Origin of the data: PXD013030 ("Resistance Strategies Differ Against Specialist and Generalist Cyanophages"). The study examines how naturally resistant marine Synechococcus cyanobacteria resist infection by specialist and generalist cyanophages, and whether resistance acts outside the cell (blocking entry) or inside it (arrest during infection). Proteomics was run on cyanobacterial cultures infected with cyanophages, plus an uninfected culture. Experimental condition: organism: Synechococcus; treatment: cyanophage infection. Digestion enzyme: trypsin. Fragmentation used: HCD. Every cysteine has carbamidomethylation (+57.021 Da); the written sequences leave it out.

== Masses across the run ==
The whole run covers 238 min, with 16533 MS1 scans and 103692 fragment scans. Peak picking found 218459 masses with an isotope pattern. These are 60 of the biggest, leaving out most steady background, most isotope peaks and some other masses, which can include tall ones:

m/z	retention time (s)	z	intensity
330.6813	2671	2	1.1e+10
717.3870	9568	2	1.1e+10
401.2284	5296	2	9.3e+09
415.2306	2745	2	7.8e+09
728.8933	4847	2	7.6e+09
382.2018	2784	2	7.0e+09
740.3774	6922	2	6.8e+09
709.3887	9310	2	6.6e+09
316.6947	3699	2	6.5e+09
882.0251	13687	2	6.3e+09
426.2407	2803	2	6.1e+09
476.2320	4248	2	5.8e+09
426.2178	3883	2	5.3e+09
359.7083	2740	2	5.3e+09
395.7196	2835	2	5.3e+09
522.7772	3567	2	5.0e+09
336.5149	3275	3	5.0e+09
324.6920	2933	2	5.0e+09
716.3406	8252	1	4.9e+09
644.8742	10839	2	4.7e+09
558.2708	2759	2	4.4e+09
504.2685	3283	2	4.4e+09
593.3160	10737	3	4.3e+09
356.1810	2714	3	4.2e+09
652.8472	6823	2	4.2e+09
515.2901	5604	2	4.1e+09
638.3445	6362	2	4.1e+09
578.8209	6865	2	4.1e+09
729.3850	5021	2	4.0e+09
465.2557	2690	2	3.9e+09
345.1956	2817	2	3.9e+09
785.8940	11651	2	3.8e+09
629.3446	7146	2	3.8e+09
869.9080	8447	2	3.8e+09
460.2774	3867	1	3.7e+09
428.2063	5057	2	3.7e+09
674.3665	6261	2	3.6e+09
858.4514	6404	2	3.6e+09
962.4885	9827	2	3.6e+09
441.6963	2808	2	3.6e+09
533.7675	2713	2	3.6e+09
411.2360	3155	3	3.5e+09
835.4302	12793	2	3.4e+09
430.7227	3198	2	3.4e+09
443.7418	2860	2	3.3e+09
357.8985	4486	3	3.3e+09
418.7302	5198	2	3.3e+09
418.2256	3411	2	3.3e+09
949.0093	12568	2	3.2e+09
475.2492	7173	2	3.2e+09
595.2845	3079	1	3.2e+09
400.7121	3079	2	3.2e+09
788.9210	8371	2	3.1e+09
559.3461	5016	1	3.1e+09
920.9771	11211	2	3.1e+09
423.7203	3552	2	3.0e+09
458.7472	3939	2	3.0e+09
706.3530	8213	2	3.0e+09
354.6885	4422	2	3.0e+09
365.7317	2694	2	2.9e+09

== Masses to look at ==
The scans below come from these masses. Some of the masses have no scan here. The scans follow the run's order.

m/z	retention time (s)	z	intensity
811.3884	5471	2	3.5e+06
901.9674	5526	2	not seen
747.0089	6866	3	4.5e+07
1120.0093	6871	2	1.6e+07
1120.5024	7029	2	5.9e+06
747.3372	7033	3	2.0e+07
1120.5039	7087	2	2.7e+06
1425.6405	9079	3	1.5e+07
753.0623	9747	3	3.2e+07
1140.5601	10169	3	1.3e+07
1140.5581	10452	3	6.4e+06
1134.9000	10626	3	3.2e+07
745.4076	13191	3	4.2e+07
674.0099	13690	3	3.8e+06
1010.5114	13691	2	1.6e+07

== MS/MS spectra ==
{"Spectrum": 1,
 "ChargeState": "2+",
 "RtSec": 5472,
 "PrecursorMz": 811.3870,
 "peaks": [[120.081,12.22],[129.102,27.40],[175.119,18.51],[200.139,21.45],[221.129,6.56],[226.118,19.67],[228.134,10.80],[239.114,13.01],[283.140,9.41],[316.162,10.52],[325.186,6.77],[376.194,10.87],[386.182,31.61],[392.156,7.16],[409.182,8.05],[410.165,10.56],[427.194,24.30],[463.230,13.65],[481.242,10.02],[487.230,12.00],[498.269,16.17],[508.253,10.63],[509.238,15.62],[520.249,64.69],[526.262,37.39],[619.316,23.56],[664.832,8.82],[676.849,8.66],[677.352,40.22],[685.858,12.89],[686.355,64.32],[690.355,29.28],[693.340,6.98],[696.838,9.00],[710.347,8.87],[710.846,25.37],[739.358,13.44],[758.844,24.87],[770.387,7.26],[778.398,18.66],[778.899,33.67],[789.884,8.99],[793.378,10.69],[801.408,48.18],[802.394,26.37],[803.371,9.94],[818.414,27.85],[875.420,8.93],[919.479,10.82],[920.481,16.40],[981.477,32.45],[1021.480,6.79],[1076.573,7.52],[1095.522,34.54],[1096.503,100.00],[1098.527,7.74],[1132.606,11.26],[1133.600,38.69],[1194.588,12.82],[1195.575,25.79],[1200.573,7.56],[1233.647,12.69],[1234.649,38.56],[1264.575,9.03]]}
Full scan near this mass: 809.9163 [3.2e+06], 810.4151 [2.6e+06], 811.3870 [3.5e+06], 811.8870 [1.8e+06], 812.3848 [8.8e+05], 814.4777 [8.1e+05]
Ions assigned: y1 (175.119); y4 (376.194); y5 (463.230); y6 (520.249); y7 (619.316); y8 (690.355); y9 (818.414); y10 (981.477); y11 (1096.503); y12 (1195.575); y14(2+) (710.846); y15(2+) (739.358); b5 (427.194); b6 (526.262); b5-H2O (409.182); b5-NH3 (410.165); b6-H2O (508.253); b6-NH3 (509.238); a6 (498.269); int. AVG (228.134); int. GPQ (283.140); int. PQV (325.186)
Proposed peptides:
  SGGPQVN[Deamidated]YQAVGSGSGR (prob. 0.95)
  SGGPQVNYQAVGSGSGR as its M+1 isotope (prob. 0.05)

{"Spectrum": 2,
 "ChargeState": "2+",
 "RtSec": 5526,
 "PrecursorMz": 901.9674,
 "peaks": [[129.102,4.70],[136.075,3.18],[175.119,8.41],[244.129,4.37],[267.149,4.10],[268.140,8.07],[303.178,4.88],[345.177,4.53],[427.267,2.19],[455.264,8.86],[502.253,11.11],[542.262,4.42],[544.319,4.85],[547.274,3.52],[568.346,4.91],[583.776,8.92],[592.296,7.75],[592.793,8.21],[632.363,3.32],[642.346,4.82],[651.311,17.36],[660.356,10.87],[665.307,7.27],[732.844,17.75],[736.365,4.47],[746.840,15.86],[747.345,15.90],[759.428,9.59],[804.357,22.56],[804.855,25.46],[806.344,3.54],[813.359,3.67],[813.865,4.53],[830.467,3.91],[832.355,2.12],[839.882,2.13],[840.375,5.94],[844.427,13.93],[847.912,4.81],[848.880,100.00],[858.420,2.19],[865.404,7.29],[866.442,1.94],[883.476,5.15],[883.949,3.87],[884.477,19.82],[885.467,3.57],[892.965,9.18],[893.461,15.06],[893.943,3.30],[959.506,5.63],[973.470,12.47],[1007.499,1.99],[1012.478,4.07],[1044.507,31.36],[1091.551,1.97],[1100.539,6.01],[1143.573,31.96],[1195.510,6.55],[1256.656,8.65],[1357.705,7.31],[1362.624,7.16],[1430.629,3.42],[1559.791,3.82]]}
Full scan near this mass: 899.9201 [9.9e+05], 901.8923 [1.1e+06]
Ions assigned: y1 (175.119); y3 (303.178); y6 (544.319); y9 (844.427); y10 (973.470); y11 (1044.507); y12 (1143.573); y13 (1256.656); y14 (1357.705); y16 (1559.791); b2 (244.129); b3 (345.177); b5 (547.274); b6 (660.356); b7 (759.428); b8 (830.467); b9 (959.506); b6-H2O (642.346); a6 (632.363); precursor-H2O(2+) (892.965); precursor-NH3(2+) (893.461)
Proposed peptides:
  KDTTTIVAEGNEAAVGAR (prob. 0.99)

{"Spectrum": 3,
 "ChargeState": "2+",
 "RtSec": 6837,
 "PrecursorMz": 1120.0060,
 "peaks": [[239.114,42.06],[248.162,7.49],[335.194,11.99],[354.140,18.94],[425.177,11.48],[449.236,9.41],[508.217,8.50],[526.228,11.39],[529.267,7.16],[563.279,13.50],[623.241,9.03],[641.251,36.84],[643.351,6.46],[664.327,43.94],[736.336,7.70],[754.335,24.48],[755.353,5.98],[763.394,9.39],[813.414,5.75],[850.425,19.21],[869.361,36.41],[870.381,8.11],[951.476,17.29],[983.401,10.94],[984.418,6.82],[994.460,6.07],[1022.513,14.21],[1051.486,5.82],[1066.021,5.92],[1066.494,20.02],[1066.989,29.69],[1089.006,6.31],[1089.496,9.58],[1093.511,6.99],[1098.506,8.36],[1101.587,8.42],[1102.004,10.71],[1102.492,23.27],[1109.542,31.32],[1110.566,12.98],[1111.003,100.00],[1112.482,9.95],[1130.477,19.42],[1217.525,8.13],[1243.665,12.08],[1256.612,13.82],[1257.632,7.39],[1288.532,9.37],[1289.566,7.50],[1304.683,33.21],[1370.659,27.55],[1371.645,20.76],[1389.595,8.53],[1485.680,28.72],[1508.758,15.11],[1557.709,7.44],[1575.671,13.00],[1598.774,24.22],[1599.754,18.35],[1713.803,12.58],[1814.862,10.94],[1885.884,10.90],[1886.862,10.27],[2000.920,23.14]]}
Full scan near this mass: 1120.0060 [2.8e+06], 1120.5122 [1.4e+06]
Ions assigned: y2 (248.162); y3 (335.194); y4 (449.236); y5 (563.279); y6 (664.327); y7 (763.394); y8 (850.425); y9 (951.476); y10 (1022.513); y11 (1109.542); y12 (1256.612); y13 (1370.659); y14 (1485.680); y15 (1598.774); y16 (1713.803); y17 (1814.862); y18 (1885.884); y19 (2000.920); y20(2+) (1051.486); b2 (239.114); b3 (354.140); b4 (425.177); b5 (526.228); b6 (641.251); b7 (754.335); b8 (869.361); b9 (983.401); b10 (1130.477); b11 (1217.525); b12 (1288.532); b13 (1389.595); b15 (1575.671); b5-H2O (508.217); b6-H2O (623.241); b7-H2O (736.336); b10-H2O (1112.482); b15-H2O (1557.709); precursor-H2O(2+) (1111.003)
Proposed peptides:
  HTDATDIDNFSATSVTNNSTK (prob. 0.99)

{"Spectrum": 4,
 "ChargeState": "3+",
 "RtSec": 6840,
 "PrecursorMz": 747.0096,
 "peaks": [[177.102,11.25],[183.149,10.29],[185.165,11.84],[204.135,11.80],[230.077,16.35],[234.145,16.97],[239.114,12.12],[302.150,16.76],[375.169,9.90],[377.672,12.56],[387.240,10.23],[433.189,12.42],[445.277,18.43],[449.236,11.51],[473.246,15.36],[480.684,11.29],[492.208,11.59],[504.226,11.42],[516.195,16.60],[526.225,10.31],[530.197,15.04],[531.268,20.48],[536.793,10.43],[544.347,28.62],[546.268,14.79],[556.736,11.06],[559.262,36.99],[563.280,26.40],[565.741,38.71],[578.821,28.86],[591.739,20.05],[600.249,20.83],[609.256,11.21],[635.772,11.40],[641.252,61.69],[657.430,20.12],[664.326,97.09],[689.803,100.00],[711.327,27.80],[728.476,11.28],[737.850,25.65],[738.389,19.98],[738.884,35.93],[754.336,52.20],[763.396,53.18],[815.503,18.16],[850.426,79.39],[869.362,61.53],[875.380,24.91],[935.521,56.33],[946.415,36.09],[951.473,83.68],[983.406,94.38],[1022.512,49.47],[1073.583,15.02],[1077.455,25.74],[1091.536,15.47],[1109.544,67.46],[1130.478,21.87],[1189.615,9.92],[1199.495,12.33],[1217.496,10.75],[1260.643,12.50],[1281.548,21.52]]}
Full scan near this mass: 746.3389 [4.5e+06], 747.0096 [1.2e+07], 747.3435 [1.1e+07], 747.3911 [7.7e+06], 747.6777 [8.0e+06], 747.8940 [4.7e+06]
The same neutral mass as scan 3, at another charge and at about the same time. Shared peaks include that scan's y4, y5, y6, y7, y8, y9, y10 and y11.
Ions assigned: y4 (449.236); y5 (563.280); y6 (664.326); y7 (763.396); y8 (850.426); y9 (951.473); y10 (1022.512); y11 (1109.544); b2 (239.114); b5 (526.225); b6 (641.252); b7 (754.336); b7(2+) (377.672); b8 (869.362); b9 (983.406); b9(2+) (492.208); b10 (1130.478); b10(2+) (565.741); b11 (1217.496); b11(2+) (609.256); y11-H2O (1091.536); y11-H2O(2+) (546.268); b10-H2O(2+) (556.736); b11-H2O (1199.495); b11-H2O(2+) (600.249); b12-H2O(2+) (635.772); int. DN (230.077)
Proposed peptides:
  HTDATDIDNFSATSVTNNSTK (prob. 0.99)

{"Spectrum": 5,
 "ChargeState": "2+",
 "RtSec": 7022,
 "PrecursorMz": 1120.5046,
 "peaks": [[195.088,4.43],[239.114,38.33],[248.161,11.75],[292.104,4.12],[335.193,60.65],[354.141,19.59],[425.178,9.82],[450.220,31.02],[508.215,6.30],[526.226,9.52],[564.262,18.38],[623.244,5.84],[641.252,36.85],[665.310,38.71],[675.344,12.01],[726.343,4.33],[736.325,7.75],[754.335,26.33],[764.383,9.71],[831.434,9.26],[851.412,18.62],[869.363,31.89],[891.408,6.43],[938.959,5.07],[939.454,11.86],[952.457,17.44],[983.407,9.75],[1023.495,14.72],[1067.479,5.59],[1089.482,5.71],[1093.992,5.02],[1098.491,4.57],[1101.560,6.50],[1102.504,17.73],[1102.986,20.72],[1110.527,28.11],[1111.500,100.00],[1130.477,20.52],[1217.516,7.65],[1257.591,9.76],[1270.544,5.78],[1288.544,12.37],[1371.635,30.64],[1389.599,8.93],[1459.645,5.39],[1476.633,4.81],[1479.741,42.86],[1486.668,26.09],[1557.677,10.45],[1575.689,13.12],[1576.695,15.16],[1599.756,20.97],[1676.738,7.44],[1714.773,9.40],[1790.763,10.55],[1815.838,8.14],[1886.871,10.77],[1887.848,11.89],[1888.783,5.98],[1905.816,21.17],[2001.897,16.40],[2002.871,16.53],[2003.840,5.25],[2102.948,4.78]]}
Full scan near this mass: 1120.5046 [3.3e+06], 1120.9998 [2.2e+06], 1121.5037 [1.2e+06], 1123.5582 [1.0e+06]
Compared with scan 4, this peptide measures about 0.99 Da heavier. The peaks in common include scan 4's b2, b5, b6, b7, b8, b9, b10 and b11. Moved by the same mass: scan 4's y4 to 450.220, y5 to 564.262, y6 to 665.310, y7 to 764.383, y8 to 851.412.
Ions assigned: y2 (248.161); y3 (335.193); y4 (450.220); y5 (564.262); y6 (665.310); y7 (764.383); y8 (851.412); y9 (952.457); y10 (1023.495); y11 (1110.527); y12 (1257.591); y13 (1371.635); y14 (1486.668); y15 (1599.756); y16 (1714.773); y17 (1815.838); y18 (1886.871); y19 (2001.897); y20 (2102.948); b2 (239.114); b3 (354.141); b4 (425.178); b5 (526.226); b6 (641.252); b7 (754.335); b8 (869.363); b9 (983.407); b10 (1130.477); b11 (1217.516); b12 (1288.544); b13 (1389.599); b14 (1476.633); b15 (1575.689); b16 (1676.738); b18 (1905.816); b5-H2O (508.215); b6-H2O (623.244); b7-H2O (736.325); b12-H2O (1270.544); b15-H2O (1557.677); b18-NH3 (1888.783); a7 (726.343); precursor-H2O(2+) (1111.500); b15 M+1 (1576.695)
Proposed peptides:
  HTDATDIDNFSATSVTNN[Deamidated]STK (prob. 0.99)

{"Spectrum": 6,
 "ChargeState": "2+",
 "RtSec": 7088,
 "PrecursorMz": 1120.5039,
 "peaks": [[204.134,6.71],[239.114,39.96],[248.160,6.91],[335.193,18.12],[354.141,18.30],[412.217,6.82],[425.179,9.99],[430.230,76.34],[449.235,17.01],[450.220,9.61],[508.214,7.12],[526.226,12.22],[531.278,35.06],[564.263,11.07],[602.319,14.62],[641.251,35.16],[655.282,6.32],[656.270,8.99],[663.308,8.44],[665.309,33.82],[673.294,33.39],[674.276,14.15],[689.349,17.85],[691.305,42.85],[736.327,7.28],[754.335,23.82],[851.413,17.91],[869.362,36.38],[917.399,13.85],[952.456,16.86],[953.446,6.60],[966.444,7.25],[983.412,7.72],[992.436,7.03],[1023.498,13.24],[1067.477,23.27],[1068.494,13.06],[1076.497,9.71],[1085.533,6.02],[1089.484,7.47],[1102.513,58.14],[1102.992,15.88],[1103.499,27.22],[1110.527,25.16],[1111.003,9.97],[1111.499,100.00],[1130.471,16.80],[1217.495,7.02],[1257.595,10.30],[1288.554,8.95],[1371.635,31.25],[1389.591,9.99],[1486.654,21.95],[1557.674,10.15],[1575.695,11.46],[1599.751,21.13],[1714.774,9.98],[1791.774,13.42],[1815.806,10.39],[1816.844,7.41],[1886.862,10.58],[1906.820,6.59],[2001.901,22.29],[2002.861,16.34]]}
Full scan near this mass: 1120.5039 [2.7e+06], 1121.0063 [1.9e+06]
The same precursor as scan 5. A modification may sit on another residue here, which would move the fragments between the two sites. The peaks in common include scan 5's y12, y13, y14, y15, y16, y17, y18 and y19.
Ions assigned: y2 (248.160); y3 (335.193); y4 (449.235); y5 (564.263); y6 (665.309); y8 (851.413); y9 (952.456); y10 (1023.498); y11 (1110.527); y12 (1257.595); y13 (1371.635); y14 (1486.654); y15 (1599.751); y16 (1714.774); y17 (1815.806); y18 (1886.862); y19 (2001.901); b2 (239.114); b3 (354.141); b4 (425.179); b5 (526.226); b6 (641.251); b7 (754.335); b8 (869.362); b9 (983.412); b10 (1130.471); b11 (1217.495); b12 (1288.554); b13 (1389.591); b15 (1575.695); b17 (1791.774); y19-H2O(2+) (992.436); b5-H2O (508.214); b7-H2O (736.327); b15-H2O (1557.674); precursor-H2O(2+) (1111.499)
Proposed peptides:
  HTDATDIDNFSATSVTN[Deamidated]NSTK (prob. 0.85)
  HTDATDIDNFSATSVTNN[Deamidated]STK (prob. 0.10)

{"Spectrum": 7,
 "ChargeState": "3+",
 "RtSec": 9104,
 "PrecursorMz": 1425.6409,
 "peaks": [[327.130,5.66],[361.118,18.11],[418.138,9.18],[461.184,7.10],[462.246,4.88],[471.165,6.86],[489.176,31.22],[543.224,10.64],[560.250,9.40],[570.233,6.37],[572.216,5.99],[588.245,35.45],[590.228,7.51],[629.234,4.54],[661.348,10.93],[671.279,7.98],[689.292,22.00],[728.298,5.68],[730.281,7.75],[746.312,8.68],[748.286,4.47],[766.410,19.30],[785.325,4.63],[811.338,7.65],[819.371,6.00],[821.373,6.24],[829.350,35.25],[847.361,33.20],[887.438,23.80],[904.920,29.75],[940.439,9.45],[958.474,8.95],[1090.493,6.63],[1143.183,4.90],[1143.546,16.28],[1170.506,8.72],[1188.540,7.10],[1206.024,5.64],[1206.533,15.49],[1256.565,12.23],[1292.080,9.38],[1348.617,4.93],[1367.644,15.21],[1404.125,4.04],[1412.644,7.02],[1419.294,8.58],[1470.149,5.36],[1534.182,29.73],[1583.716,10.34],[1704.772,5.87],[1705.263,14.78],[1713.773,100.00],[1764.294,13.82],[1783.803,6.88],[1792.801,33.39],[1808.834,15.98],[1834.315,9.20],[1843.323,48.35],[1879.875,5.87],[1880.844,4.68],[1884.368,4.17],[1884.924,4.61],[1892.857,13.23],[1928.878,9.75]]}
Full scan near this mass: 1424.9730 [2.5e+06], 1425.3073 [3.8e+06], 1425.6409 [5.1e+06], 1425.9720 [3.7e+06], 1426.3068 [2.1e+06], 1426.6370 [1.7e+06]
Ions assigned: no ion series assigned
Proposed peptides: unknown

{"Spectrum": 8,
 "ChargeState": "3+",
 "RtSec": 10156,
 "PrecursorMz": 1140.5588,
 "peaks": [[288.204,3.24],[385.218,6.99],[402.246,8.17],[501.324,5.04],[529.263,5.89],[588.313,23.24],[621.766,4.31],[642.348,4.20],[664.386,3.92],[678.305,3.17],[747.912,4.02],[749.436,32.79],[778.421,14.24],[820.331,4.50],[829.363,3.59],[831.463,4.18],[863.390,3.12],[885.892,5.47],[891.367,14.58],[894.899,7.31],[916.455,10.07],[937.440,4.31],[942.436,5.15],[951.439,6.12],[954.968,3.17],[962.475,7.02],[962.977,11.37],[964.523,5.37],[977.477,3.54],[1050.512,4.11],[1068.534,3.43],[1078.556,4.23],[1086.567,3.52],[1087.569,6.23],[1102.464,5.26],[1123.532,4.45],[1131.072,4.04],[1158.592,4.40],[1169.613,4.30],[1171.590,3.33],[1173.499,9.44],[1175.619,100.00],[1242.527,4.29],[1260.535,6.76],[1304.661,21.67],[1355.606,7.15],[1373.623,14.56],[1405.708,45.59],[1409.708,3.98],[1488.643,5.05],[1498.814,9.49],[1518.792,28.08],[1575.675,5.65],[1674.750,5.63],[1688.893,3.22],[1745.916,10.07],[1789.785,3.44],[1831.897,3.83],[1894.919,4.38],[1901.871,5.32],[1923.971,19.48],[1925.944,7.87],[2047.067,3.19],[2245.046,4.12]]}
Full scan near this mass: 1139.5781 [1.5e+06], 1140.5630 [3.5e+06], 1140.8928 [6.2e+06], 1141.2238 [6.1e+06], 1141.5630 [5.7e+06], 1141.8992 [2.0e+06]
Ions assigned: y2 (288.204); y3 (402.246); y6 (778.421); y8 (964.523); y9 (1078.556); y10 (1175.619); y10(2+) (588.313); y11 (1304.661); y12 (1405.708); y13 (1518.792); y15 (1688.893); y16 (1745.916); b7 (820.331); b8 (891.367); b10 (1102.464); b11 (1173.499); b12 (1260.535); b13 (1373.623); b14 (1488.643); b15 (1575.675); b16 (1674.750); b18(2+) (894.899); b19 (1901.871); b19(2+) (951.439); b22 (2245.046); y3-NH3 (385.218); y10-NH3 (1158.592); b12-H2O (1242.527); b12-H2O(2+) (621.766); b13-H2O (1355.606); b13-H2O(2+) (678.305); b16-NH3(2+) (829.363); b18-H2O(2+) (885.892); b19-H2O(2+) (942.436)
Proposed peptides:
  AAEYM[Oxidation]THAPNASIN[Deamidated]SVGGIITEPNSVNYVNLR (prob. 0.95)

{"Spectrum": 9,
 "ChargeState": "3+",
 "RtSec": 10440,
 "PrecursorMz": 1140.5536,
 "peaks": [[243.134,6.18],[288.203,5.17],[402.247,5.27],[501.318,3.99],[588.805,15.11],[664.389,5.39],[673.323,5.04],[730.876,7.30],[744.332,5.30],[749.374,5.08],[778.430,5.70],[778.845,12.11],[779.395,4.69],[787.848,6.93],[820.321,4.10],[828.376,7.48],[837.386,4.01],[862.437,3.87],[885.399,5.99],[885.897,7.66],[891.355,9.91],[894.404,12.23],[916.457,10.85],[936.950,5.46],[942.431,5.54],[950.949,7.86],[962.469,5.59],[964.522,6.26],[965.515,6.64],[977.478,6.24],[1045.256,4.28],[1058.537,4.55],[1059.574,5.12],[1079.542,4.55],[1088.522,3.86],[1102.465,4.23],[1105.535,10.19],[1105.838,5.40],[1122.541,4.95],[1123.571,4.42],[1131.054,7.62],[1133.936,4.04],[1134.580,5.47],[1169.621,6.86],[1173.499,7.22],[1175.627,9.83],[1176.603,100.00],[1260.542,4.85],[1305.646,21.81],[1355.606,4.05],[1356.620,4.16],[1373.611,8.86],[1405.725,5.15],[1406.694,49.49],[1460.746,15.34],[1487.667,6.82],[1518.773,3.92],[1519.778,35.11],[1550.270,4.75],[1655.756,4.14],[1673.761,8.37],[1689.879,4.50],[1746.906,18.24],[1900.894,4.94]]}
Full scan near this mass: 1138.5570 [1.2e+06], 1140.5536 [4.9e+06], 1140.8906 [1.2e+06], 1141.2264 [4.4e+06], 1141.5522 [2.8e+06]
Same precursor as scan 8, but 5 min later. A modification may sit on another residue here, which would move the fragments between the two sites. Recurring here: scan 8's b10, b11, b12, b13, y2, y3, y6 and y8.
Ions assigned: y2 (288.203); y3 (402.247); y4 (501.318); y5 (664.389); y6 (778.430); y8 (964.522); y9 (1079.542); y10 (1176.603); y10(2+) (588.805); y11 (1305.646); y12 (1406.694); y13 (1519.778); y15 (1689.879); y16 (1746.906); b7 (820.321); b8 (891.355); b10 (1102.465); b11 (1173.499); b12 (1260.542); b13 (1373.611); b14 (1487.667); b14(2+) (744.332); b15(2+) (787.848); b16 (1673.761); b16(2+) (837.386); b18(2+) (894.404); b19 (1900.894); b19(2+) (950.949); b22(2+) (1122.541); b13-H2O (1355.606); b15-H2O(2+) (778.845); b16-H2O (1655.756); b16-H2O(2+) (828.376); b18-H2O(2+) (885.399); b18-NH3(2+) (885.897); b19-NH3(2+) (942.431); b13-H2O M+1 (1356.620)
Proposed peptides:
  AAEYM[Oxidation]THAPNASINSVGGIITEPN[Deamidated]SVNYVNLR (prob. 0.75)
  AAEYM[Oxidation]THAPNASINSVGGIITEPNSVN[Deamidated]YVNLR (prob. 0.20)

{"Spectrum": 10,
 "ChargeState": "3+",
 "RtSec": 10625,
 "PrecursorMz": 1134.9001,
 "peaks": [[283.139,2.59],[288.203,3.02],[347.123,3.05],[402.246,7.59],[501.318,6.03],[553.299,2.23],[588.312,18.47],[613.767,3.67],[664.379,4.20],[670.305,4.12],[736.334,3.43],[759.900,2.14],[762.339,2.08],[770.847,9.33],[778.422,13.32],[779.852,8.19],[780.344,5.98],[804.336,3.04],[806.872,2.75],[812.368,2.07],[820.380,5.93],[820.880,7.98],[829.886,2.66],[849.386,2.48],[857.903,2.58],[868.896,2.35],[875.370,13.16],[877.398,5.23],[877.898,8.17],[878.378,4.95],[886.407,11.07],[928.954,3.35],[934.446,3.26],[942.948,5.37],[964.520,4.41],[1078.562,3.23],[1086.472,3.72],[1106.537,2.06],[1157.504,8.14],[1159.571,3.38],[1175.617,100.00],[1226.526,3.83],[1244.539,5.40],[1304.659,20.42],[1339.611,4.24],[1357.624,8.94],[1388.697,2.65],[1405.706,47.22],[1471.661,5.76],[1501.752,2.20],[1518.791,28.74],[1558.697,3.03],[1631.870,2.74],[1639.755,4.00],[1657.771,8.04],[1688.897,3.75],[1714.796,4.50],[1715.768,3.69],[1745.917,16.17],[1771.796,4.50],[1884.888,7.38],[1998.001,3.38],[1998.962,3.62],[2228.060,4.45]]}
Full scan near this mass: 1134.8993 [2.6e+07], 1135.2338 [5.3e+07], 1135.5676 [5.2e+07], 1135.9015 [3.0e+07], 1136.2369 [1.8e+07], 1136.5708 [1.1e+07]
Relative to scan 8, the neutral mass is about 16.98 Da lighter. Recurring here: scan 8's y9, y10, y10(2+), y11, y12, y13, y15 and y16. Shifted by that mass, divided by the ion's charge: that scan's b14 to 1471.661, b15 to 1558.697, b16 to 1657.771, b18(2+) to 886.407, b19 to 1884.888.
Ions assigned: y2 (288.203); y3 (402.246); y4 (501.318); y5 (664.379); y6 (778.422); y8 (964.520); y9 (1078.562); y10 (1175.617); y10(2+) (588.312); y11 (1304.659); y12 (1405.706); y13 (1518.791); y13(2+) (759.900); y14 (1631.870); y15 (1688.897); y16 (1745.917); b7 (804.336); b8 (875.370); b10 (1086.472); b11 (1157.504); b12 (1244.539); b13 (1357.624); b14 (1471.661); b14(2+) (736.334); b15 (1558.697); b15(2+) (779.852); b16 (1657.771); b17 (1714.796); b17(2+) (857.903); b18 (1771.796); b18(2+) (886.407); b19 (1884.888); b19(2+) (942.948); b22 (2228.060); y13-NH3 (1501.752); b12-H2O (1226.526); b12-H2O(2+) (613.767); b13-H2O (1339.611); b13-H2O(2+) (670.305); b15-H2O(2+) (770.847); b16-H2O (1639.755); b16-H2O(2+) (820.380); b16-NH3(2+) (820.880); b17-NH3(2+) (849.386); b18-H2O(2+) (877.398); b18-NH3(2+) (877.898); int. APN (283.139)
Proposed peptides:
  AAEYMTHAPNASINSVGGIITEPNSVNYVNLR (prob. 0.99)

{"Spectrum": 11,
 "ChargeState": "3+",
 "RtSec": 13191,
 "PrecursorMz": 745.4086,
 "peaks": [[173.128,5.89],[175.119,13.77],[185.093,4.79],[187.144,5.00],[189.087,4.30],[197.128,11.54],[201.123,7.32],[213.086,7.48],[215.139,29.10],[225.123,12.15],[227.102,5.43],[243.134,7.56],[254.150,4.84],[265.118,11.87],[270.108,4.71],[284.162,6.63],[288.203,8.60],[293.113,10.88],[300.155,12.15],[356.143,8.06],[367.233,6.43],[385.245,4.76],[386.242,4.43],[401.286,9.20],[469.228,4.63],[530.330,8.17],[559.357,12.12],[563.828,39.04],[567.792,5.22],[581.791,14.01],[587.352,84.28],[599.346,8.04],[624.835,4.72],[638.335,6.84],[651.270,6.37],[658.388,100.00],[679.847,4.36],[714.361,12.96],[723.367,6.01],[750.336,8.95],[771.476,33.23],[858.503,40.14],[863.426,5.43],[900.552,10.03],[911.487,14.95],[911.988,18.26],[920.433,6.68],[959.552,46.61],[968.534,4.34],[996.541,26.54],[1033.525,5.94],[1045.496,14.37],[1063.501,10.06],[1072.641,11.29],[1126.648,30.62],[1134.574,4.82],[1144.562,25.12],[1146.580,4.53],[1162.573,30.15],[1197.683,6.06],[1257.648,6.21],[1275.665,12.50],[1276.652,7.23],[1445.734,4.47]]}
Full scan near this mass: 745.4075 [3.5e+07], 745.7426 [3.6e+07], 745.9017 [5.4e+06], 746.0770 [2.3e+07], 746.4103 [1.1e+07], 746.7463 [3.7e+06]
Ions assigned: y1 (175.119); y2 (288.203); y3 (401.286); y4 (530.330); y5 (587.352); y6 (658.388); y7 (771.476); y7(2+) (386.242); y8 (858.503); y9 (959.552); y10 (1072.641); y17(2+) (911.487); y19(2+) (996.541); b2 (243.134); b3 (300.155); b10 (1063.501); b11 (1162.573); b11(2+) (581.791); b12 (1275.665); b12(2+) (638.335); b2-H2O (225.123); b10-H2O (1045.496); b11-H2O (1144.562); b12-H2O (1257.648); b13-H2O(2+) (679.847); b14-H2O (1445.734); b14-H2O(2+) (723.367); a2 (215.139); a11 (1134.574); int. SL-CO (173.128); int. TS (189.087); int. SL (201.123); y17(2+) M+1 (911.988)
Proposed peptides:
  ELGLGPTHEEVITSLAGELLR (prob. 0.99)

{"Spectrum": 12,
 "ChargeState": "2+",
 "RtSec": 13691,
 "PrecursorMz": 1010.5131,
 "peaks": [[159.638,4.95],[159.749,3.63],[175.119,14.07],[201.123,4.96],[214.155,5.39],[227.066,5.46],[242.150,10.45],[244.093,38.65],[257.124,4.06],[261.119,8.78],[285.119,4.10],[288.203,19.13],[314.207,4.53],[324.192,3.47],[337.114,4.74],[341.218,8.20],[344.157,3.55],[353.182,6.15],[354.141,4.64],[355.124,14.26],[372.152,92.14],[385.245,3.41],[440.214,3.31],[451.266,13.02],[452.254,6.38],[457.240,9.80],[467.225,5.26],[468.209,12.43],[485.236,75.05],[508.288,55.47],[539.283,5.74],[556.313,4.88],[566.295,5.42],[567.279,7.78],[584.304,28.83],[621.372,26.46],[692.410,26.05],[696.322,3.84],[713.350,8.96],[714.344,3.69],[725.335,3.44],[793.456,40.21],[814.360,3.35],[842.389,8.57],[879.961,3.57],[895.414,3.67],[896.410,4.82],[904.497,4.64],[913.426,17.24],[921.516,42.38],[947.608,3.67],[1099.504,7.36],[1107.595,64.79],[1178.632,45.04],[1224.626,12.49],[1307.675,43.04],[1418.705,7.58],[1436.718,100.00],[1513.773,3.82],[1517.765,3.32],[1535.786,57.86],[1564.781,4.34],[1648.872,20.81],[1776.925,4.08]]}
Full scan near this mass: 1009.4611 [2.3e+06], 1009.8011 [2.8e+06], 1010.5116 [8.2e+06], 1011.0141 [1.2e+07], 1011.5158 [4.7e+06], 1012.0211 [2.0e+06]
Ions assigned: y1 (175.119); y2 (288.203); y3 (451.266); y4 (508.288); y5 (621.372); y6 (692.410); y7 (793.456); y8 (921.516); y9 (1107.595); y10 (1178.632); y11 (1307.675); y12 (1436.718); y13 (1535.786); y14 (1648.872); y15 (1776.925); b2 (244.093); b3 (372.152); b4 (485.236); b5 (584.304); b6 (713.350); b7 (842.389); b8 (913.426); b9 (1099.504); y8-NH3 (904.497); y8-H2O(2+) (452.254); y12-H2O (1418.705); y13-H2O (1517.765); y15-H2O(2+) (879.961); b2-NH3 (227.066); b3-H2O (354.141); b3-NH3 (355.124); b4-H2O (467.225); b4-NH3 (468.209); b5-H2O (566.295); b5-NH3 (567.279); b6-NH3 (696.322); b8-H2O (895.414); a3 (344.157); a4 (457.240); a5 (556.313); int. QL-CO (214.155); int. QL (242.150); int. QQ (257.124); int. QLV (341.218)
Proposed peptides:
  DQQLVEEAWQTALGYLR (prob. 0.99)

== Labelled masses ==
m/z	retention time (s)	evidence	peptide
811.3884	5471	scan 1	SGGPQVN[Deamidated]YQAVGSGSGR
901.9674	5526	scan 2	KDTTTIVAEGNEAAVGAR
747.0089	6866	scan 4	HTDATDIDNFSATSVTNNSTK
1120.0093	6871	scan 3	HTDATDIDNFSATSVTNNSTK
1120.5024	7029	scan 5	HTDATDIDNFSATSVTNN[Deamidated]STK
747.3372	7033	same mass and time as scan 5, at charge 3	HTDATDIDNFSATSVTNN[Deamidated]STK
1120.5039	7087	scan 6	HTDATDIDNFSATSVTN[Deamidated]NSTK (site uncertain)
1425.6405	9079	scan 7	unassigned
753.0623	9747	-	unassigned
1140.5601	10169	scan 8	AAEYM[Oxidation]THAPNASIN[Deamidated]SVGGIITEPNSVNYVNLR
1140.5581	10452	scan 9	AAEYM[Oxidation]THAPNASINSVGGIITEPN[Deamidated]SVNYVNLR (site uncertain)
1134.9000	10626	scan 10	AAEYMTHAPNASINSVGGIITEPNSVNYVNLR
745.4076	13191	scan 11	ELGLGPTHEEVITSLAGELLR
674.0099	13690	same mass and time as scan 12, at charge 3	DQQLVEEAWQTALGYLR
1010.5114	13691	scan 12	DQQLVEEAWQTALGYLR